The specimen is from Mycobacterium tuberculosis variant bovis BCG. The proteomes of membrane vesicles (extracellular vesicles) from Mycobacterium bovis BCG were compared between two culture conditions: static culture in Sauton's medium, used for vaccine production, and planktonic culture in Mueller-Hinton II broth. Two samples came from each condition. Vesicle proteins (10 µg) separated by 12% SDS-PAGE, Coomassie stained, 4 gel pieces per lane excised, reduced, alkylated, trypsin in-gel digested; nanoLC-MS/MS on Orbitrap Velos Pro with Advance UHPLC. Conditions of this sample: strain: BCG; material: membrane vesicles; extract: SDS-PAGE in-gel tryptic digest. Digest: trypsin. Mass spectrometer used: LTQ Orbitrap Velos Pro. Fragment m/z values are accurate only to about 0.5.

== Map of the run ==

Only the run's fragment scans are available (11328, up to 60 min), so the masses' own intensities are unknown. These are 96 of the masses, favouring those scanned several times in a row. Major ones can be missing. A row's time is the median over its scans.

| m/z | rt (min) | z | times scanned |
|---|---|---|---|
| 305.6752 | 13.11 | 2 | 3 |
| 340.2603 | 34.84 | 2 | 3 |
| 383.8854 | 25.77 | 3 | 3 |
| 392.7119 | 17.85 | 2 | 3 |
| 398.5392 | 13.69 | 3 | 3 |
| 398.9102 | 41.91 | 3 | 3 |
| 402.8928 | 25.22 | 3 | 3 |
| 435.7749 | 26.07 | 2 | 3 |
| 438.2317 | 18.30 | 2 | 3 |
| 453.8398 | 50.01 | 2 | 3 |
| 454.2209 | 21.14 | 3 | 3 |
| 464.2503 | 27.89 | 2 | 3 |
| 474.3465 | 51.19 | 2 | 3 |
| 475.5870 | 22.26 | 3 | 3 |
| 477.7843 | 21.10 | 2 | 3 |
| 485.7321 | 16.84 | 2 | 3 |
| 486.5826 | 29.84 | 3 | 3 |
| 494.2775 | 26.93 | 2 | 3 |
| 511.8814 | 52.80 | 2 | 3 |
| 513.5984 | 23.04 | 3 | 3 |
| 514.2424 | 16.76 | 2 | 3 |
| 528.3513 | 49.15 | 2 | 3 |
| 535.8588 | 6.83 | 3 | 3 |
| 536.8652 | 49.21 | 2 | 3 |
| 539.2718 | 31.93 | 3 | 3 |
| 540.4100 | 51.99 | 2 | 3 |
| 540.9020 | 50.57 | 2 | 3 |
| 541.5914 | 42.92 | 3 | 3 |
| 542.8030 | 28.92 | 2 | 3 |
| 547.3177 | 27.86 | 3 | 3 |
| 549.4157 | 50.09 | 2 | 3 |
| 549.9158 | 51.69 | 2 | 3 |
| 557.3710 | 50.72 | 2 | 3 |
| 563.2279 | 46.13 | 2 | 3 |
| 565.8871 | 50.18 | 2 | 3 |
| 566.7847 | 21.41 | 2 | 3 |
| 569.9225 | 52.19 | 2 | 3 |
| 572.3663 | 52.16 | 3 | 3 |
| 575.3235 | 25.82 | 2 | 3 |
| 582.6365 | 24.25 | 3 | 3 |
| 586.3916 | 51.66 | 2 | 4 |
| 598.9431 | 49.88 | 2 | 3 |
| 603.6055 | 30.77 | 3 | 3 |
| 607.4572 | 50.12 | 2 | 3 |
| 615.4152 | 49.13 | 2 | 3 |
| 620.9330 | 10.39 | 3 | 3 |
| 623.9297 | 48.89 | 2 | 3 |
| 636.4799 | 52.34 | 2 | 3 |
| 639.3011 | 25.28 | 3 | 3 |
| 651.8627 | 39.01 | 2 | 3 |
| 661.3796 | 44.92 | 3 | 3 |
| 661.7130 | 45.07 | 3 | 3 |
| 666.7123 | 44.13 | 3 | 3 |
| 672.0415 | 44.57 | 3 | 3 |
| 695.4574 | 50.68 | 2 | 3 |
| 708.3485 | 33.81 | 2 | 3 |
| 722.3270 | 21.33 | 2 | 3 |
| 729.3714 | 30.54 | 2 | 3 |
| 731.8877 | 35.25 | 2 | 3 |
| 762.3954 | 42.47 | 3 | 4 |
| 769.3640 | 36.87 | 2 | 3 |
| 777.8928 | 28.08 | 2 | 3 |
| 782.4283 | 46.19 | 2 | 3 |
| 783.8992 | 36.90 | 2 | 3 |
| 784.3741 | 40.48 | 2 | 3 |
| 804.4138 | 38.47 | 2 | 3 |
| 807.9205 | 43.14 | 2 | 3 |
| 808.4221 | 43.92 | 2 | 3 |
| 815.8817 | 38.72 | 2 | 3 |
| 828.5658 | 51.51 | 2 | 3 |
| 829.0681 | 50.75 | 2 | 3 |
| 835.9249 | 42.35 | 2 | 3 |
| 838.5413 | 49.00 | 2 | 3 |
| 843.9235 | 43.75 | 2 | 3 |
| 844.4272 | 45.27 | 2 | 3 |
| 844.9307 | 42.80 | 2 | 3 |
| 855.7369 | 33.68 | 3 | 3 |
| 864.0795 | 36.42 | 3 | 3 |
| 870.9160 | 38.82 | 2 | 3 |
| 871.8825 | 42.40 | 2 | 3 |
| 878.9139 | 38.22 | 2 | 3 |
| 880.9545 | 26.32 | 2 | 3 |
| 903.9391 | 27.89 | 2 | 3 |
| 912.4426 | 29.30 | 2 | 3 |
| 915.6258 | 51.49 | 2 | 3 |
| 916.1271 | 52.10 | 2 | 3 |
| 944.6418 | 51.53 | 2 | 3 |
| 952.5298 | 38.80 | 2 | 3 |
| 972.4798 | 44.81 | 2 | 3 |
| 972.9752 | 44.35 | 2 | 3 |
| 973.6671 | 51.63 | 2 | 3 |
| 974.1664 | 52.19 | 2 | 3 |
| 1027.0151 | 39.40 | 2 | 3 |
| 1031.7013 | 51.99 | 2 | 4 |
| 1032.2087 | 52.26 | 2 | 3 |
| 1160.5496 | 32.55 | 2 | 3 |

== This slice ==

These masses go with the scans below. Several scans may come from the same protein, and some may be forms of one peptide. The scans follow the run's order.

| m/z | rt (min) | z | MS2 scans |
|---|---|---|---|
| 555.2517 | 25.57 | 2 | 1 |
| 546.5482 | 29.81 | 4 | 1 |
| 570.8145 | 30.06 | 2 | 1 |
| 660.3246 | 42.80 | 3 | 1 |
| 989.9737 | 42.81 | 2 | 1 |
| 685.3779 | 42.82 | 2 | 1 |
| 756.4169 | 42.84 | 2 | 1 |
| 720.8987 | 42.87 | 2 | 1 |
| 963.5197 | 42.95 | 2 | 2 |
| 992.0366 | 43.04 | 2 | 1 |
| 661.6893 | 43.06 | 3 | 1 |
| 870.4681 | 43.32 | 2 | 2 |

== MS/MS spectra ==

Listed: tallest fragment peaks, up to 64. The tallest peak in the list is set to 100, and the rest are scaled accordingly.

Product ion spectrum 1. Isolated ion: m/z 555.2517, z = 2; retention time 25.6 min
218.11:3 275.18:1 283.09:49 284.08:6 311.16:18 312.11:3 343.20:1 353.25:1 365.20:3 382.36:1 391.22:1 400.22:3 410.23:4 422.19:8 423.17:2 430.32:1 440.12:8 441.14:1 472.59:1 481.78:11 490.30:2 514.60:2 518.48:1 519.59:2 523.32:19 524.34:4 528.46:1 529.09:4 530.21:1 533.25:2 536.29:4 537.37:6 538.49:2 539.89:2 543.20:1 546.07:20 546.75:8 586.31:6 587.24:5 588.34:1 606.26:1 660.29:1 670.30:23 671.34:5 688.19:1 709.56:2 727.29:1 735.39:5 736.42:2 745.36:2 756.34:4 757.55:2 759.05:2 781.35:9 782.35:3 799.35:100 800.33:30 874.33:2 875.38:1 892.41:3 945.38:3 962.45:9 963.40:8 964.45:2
Plausible peptides: {"FYEM[Oxidation]TGFAK": 0.99}
Fragment matches: 799.35 -> y7, 283.09 -> a2, 800.33 -> y7 isotope, 670.30 -> y6, 546.07 -> p-H2O++, 523.32 -> y5, 311.16 -> b2, 481.78 -> y8++, 781.35 -> y7-H2O, 962.45 -> y8, 440.12 -> b3, 963.40 -> b8, 671.34 -> y6 isotope, 587.24 -> b4, 524.34 -> y5 isotope, 365.20 -> y3, 400.22 -> y7++, 892.41 -> b7, 218.11 -> y2, 874.33 -> b7-H2O, 964.45 -> b8 isotope, 441.14 -> b3 isotope, 588.34 -> b4 isotope, 875.38 -> b7-H2O isotope

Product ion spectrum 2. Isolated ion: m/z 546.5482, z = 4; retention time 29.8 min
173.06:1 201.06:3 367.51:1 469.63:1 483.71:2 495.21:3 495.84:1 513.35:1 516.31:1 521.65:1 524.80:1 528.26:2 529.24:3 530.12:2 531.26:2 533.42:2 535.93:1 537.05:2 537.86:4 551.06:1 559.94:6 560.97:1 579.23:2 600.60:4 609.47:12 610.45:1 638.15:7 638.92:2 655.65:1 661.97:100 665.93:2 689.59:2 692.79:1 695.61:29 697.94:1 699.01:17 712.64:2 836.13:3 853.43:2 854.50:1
Plausible peptides: {"VTALKPNELVEWSHPLGHR": 0.99}
Fragment matches: 661.97 -> y17+++, 695.61 -> y18+++, 609.47 -> y10++, 638.15 -> y16+++, 559.94 -> y9++, 201.06 -> b2, 836.13 -> y14++, 665.93 -> y11++, 533.42 -> b10++

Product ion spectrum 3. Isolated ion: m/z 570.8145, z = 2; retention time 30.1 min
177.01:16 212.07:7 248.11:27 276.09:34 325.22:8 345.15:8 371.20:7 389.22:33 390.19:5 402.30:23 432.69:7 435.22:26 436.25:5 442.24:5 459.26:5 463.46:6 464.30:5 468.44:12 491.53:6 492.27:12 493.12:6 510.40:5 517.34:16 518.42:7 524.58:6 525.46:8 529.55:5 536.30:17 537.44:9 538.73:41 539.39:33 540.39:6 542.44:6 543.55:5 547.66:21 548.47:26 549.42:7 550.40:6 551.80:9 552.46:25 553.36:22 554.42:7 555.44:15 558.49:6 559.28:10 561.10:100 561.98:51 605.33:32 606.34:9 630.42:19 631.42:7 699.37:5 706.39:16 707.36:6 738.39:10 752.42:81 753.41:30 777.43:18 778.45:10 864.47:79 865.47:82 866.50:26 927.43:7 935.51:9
Plausible peptides: {"M[Oxidation]KLFGLPYR": 0.99}
Fragment matches: 865.47 -> y7, 752.42 -> y6, 276.09 -> b2, 389.22 -> b3, 605.33 -> y5, 753.41 -> y6 isotope, 248.11 -> a2, 866.50 -> y7 isotope, 435.22 -> y3, 548.47 -> y4, 402.30 -> b7++, 536.30 -> b4, 706.39 -> b6, 606.34 -> y5 isotope, 549.42 -> y4 isotope, 371.20 -> b3-H2O, 707.36 -> b6 isotope, 436.25 -> y3 isotope, 390.19 -> b3 isotope

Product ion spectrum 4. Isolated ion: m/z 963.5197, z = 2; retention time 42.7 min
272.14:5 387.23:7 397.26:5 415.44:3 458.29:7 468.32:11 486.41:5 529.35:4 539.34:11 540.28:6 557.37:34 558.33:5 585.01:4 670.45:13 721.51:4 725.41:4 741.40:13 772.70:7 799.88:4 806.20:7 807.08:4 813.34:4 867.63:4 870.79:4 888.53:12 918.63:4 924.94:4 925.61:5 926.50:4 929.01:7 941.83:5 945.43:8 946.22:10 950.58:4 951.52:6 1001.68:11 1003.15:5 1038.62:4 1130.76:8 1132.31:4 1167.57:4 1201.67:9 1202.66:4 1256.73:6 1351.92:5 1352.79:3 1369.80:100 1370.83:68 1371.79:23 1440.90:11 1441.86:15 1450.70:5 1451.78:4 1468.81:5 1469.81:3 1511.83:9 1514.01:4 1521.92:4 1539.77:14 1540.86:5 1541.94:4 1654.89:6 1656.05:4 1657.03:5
Plausible peptides: {"SVEVAAPAAELFAIVADPR": 0.99}
Fragment matches: 1369.80 -> y13, 1370.83 -> y13 isotope, 557.37 -> y5 or b6, 1539.77 -> b16, 741.40 -> y7, 670.45 -> y6, 888.53 -> y8, 468.32 -> b5-H2O, 1440.90 -> y14, 1001.68 -> y9, 539.34 -> b6-H2O or y5-H2O, 1201.67 -> y11, 1511.83 -> y15, 1130.76 -> y10, 806.20 -> y16++, 1654.89 -> b17, 1256.73 -> b13, 486.41 -> b5, 272.14 -> y2, 1468.81 -> b15, 925.61 -> b10, 1540.86 -> b16 isotope, 397.26 -> b4-H2O, 529.35 -> a6, 1202.66 -> y11 isotope, 1656.05 -> b17 isotope, 725.41 -> b8, 1521.92 -> b16-H2O, 1038.62 -> b11, 1167.57 -> b12-H2O, 1469.81 -> b15 isotope

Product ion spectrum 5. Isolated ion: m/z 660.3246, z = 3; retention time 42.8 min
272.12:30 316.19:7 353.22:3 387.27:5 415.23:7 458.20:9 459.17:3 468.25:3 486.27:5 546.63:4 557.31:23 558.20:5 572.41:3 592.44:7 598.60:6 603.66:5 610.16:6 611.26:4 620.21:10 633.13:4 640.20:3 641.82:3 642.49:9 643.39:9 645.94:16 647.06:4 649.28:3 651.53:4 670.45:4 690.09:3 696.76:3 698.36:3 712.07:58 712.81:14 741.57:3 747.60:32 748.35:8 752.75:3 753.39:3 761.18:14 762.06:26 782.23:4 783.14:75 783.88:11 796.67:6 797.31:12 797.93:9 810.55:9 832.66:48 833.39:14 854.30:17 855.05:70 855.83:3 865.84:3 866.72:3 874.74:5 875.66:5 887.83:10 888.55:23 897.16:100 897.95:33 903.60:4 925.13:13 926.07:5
Compared with scan 4, the neutral mass is about 52.93 Da heavier. Recurring here: that scan's b5, y2, y6, y7 and y8. Moved by the same mass, divided by the ion's charge: that scan's y16++ to 832.66.
Plausible peptides: {"SVEVAAPAAELFAIVADPR + an iron(III) ion in place of three protons (+52.911 Da) (site open)": 0.90}
Fragment matches: 897.16 -> y17++, 783.14 -> y15++, 712.07 -> y13++ or b14++, 832.66 -> y16++, 747.60 -> y14++, 272.12 -> y2, 557.31 -> y5 or b6, 888.55 -> y8, 854.30 -> b17++, 761.18 -> b15++, 797.31 -> b16++, 620.21 -> b12++, 458.20 -> y4, 592.44 -> y10++, 415.23 -> b4, 316.19 -> b3, 486.27 -> b5, 670.45 -> y6, 459.17 -> y4 isotope, 468.25 -> b5-H2O, 741.57 -> y7

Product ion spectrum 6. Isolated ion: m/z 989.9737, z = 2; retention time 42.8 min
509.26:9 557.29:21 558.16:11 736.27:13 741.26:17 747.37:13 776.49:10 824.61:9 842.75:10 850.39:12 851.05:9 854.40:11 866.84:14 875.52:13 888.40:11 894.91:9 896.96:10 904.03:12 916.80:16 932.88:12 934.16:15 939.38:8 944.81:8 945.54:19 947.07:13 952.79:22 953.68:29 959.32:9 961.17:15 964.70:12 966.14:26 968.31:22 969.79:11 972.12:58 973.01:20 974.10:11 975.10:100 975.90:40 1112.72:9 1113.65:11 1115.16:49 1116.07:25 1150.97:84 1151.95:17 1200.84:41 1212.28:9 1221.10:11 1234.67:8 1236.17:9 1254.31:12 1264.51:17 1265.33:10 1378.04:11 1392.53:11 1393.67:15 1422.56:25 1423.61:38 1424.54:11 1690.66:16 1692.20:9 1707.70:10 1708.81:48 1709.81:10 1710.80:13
Plausible peptides: {"SVEVAAPAAELFAIVADPR with an iron(III) ion in place of three protons (+52.911 Da) (unlocalised)": 0.40}
Fragment matches: 1422.56 -> y13 or b14, 557.29 -> y5 or b6, 741.26 -> y7, 747.37 -> y14++, 1254.31 -> y11, 888.40 -> y8, 896.96 -> y17++, 1707.70 -> b17

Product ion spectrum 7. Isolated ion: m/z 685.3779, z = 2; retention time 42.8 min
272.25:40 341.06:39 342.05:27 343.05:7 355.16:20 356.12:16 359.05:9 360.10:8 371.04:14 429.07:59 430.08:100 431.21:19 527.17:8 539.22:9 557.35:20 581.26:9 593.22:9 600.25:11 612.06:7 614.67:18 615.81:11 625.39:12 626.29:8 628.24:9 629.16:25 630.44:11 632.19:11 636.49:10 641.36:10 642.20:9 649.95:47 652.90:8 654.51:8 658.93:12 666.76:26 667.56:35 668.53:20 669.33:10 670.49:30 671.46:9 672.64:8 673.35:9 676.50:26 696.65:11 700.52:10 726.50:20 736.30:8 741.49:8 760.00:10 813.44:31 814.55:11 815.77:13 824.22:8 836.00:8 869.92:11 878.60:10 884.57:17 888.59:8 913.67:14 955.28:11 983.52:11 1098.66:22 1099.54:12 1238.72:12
Relative to scan 4, this peptide measures about 556.28 Da lighter. The peaks in common include that scan's y2, y6, y7 and y8. Moved by the same mass: scan 4's b13 to 700.52 (b7 here), b16 to 983.52 (b10 here), b17 to 1098.66 (b11 here).
Plausible peptides: {"PAAELFAIVADPR": 0.99}
Fragment matches: 272.25 -> y2, 813.44 -> b8, 670.49 -> y6, 676.50 -> p-H2O++, 1098.66 -> b11, 557.35 -> y5, 884.57 -> a9, 1099.54 -> b11 isotope, 983.52 -> b10, 814.55 -> b8 isotope, 700.52 -> b7, 671.46 -> y6 isotope, 741.49 -> y7, 888.59 -> y8

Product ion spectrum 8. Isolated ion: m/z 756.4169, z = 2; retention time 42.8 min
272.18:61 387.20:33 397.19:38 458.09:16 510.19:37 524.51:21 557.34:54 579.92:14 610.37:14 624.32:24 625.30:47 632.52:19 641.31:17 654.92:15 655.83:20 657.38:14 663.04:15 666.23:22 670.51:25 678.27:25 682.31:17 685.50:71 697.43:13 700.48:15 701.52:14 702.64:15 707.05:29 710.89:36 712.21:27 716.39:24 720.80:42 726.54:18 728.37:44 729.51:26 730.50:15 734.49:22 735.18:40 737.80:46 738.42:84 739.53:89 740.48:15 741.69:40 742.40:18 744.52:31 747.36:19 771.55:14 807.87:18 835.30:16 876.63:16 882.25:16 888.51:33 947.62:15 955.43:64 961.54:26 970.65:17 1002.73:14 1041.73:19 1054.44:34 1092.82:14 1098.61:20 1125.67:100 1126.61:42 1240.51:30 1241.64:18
Compared with scan 7, the neutral mass is about 142.08 Da heavier. The peaks in common include that scan's y2, y5, y6 and y8. Moved by the same mass: scan 7's b8 to 955.43 (b10 here), b10 to 1125.67 (b12 here).
Plausible peptides: {"AAPAAELFAIVADPR": 0.99}
Fragment matches: 1125.67 -> b12, 685.50 -> y13++, 955.43 -> b10, 272.18 -> y2, 557.34 -> y5, 1126.61 -> b12 isotope, 720.80 -> y14++, 888.51 -> y8, 387.20 -> y3, 670.51 -> y6, 624.32 -> b7, 747.36 -> p-H2O++, 458.09 -> y4, 771.55 -> b8

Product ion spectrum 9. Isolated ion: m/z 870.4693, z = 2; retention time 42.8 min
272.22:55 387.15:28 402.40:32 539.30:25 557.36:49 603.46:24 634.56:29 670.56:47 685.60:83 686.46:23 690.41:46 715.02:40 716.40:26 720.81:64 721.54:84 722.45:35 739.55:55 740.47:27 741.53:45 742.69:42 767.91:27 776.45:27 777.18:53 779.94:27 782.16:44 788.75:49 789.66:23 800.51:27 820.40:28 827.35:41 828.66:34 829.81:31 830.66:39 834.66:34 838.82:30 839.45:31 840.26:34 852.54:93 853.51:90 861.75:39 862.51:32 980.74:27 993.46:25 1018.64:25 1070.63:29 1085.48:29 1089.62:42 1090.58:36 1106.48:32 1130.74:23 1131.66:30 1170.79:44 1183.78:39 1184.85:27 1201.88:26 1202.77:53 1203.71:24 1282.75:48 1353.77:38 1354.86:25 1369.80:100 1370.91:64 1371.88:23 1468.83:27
Against scan 4, this peptide measures about 186.10 Da lighter. Shared peaks include scan 4's y6, y7, y10, y11 and y13. Moved by the same mass: scan 4's b8 to 539.30 (b6 here), b10 to 739.55 (b8 here), b11 to 852.54 (b9 here), b13 to 1070.63 (b11 here), b15 to 1282.75 (b13 here).
Plausible peptides: {"EVAAPAAELFAIVADPR": 0.99}
Fragment matches: 1369.80 -> y13, 852.54 -> b9, 685.60 -> y13++, 1370.91 -> y13 isotope, 739.55 -> b8, 272.22 -> y2 or a3, 557.36 -> y5, 1282.75 -> b13, 670.56 -> y6, 741.53 -> y7, 1183.78 -> b12, 861.75 -> p-H2O++, 1353.77 -> b14, 1070.63 -> b11, 387.15 -> y3, 740.47 -> b8 isotope, 1184.85 -> b12 isotope, 1468.83 -> b15, 1201.88 -> y11, 1354.86 -> b14 isotope, 539.30 -> b6, 1130.74 -> y10

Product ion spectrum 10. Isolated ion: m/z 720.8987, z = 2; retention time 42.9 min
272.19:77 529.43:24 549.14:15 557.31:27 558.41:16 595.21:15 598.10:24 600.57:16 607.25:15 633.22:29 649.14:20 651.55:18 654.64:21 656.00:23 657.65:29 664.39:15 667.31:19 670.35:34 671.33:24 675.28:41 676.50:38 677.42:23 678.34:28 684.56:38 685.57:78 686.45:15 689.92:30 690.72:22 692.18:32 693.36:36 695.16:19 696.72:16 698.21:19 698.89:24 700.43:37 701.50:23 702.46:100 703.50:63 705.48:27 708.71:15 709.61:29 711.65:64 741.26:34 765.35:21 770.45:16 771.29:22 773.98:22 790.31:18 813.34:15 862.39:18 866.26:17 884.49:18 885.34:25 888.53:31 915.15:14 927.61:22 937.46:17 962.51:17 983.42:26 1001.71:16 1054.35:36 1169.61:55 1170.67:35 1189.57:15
Against scan 8, this peptide measures about 71.04 Da lighter. Shared peaks include that scan's y2, y5, y6, y8 and y13++. Moved by the same mass: scan 8's b8 to 700.43 (b7 here), b10 to 884.49 (b9 here).
Plausible peptides: {"APAAELFAIVADPR": 0.99}
Fragment matches: 685.57 -> y13++, 272.19 -> y2, 711.65 -> p-H2O++, 1169.61 -> b12, 700.43 -> b7, 1170.67 -> b12 isotope, 670.35 -> y6, 741.26 -> y7, 888.53 -> y8, 557.31 -> y5, 771.29 -> b8, 884.49 -> b9, 1001.71 -> y9

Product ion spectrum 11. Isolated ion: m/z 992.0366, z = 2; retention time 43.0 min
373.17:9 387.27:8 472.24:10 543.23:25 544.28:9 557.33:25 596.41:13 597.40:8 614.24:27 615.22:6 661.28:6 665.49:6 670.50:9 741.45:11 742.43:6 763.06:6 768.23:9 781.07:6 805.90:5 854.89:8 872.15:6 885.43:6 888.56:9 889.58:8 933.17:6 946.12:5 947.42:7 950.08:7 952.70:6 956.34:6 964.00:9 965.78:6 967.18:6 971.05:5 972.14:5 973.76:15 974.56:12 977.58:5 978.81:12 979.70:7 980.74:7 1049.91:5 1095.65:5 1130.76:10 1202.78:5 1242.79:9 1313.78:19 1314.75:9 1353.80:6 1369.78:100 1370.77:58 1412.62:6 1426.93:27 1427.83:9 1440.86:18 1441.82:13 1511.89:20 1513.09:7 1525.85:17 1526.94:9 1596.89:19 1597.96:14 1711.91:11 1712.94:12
Relative to scan 4, this peptide measures about 57.03 Da heavier. Recurring here: scan 4's y6, y7, y8, y10, y13, y14, y15 and y16++. Moved by the same mass: that scan's b5 to 543.23, b11 to 1095.65, b13 to 1313.78, b15 to 1525.85, b16 to 1596.89.
Plausible peptides: {"[Carbamidomethyl]-SVEVAAPAAELFAIVADPR": 0.65, "SVE[Carbamidomethyl]VAAPAAELFAIVADPR": 0.05}
Localization is not certain.
Fragment matches, assuming the first: 1369.78 -> y13, 1370.77 -> y13 isotope, 1426.93 -> b14, 614.24 -> b6, 557.33 -> y5, 543.23 -> b5, 1511.89 -> y15, 1313.78 -> b13, 1596.89 -> b16, 1440.86 -> y14, 1525.85 -> b15, 1597.96 -> b16 isotope, 1441.82 -> y14 isotope, 596.41 -> b6-H2O, 1712.94 -> b17 isotope, 1711.91 -> b17, 741.45 -> y7, 472.24 -> b4, 1130.76 -> y10, 544.28 -> b5 isotope, 1242.79 -> b12, 888.56 -> y8, 1427.83 -> b14 isotope, 373.17 -> b3, 670.50 -> y6, 1314.75 -> b13 isotope, 1526.94 -> b15 isotope, 387.27 -> y3, 615.22 -> b6 isotope, 742.43 -> y7 isotope, 805.90 -> y16++, 1095.65 -> b11

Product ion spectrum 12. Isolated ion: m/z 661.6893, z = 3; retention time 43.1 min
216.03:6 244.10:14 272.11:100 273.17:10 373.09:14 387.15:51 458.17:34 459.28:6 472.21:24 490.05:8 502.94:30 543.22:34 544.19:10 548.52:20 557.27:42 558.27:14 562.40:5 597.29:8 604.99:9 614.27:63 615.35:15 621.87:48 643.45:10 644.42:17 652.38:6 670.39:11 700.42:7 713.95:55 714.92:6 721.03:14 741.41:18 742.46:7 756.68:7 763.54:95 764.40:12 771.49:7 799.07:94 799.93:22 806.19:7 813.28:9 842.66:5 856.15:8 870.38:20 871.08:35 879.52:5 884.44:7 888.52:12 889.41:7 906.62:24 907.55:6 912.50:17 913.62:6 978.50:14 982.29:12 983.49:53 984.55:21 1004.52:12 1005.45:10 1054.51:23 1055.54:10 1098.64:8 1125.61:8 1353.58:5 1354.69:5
Against scan 4, the neutral mass is about 57.02 Da heavier. Shared peaks include scan 4's y2, y6, y7, y8 and y16++. Moved by the same mass: scan 4's b5 to 543.22.
Plausible peptides: {"[Carbamidomethyl]-SVEVAAPAAELFAIVADPR": 0.70}
Fragment matches: 272.11 -> y2, 763.54 -> b15++, 799.07 -> b16++, 614.27 -> b6, 713.95 -> b14++, 387.15 -> y3, 621.87 -> b12++, 557.27 -> y5, 543.22 -> b5, 458.17 -> y4, 472.21 -> b4, 548.52 -> b11++, 870.38 -> y17++, 741.41 -> y7, 615.35 -> b6 isotope, 721.03 -> y14++, 244.10 -> b2, 558.27 -> y5 isotope, 373.09 -> b3, 888.52 -> y8, 670.39 -> y6, 544.19 -> b5 isotope, 597.29 -> b6-NH3, 742.46 -> y7 isotope, 756.68 -> y15++, 806.19 -> y16++, 889.41 -> y8 isotope, 216.03 -> a2, 652.38 -> y6-H2O, 459.28 -> y4 isotope

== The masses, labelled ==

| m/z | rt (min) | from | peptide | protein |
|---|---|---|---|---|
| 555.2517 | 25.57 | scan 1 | FYEM[Oxidation]TGFAK | Rv0088 (or a close relative) |
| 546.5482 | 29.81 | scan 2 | VTALKPNELVEWSHPLGHR | Rv0088 |
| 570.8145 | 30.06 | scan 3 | M[Oxidation]KLFGLPYR | Rv0088 (or a close relative) |
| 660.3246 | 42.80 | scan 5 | SVEVAAPAAELFAIVADPR with an iron(III) ion in place of three protons (+52.911 Da) (unlocalised) | Rv0088 (or a close relative) |
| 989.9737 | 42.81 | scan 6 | SVEVAAPAAELFAIVADPR with an iron(III) ion in place of three protons (+52.911 Da) (unlocalised) (only a guess) | Rv0088 (or a close relative), if the peptide is right |
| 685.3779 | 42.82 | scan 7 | PAAELFAIVADPR | Rv0088 (or a close relative) |
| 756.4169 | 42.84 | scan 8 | AAPAAELFAIVADPR | Rv0088 (or a close relative) |
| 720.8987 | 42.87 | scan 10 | APAAELFAIVADPR | Rv0088 (or a close relative) |
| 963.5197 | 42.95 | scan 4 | SVEVAAPAAELFAIVADPR | Rv0088 (or a close relative) |
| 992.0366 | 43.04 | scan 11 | [Carbamidomethyl]-SVEVAAPAAELFAIVADPR (uncertain) | Rv0088 (or a close relative), if the peptide is right |
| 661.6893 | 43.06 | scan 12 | [Carbamidomethyl]-SVEVAAPAAELFAIVADPR (uncertain) | Rv0088 (or a close relative), if the peptide is right |
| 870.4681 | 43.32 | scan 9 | EVAAPAAELFAIVADPR | Rv0088 (or a close relative) |

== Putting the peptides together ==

- Scans 1, 2, 3, 4, 5, 7, 8, 9 and 10: 8 peptides of Uncharacterized protein Rv0088 (Rv0088, P9WM73). These scans cover residues 81-99, 130-138, 143-161 and 194-202 of its 224 residues. 7 of the peptides could also come from a close relative. Scans 6, 11 and 12 may belong here too.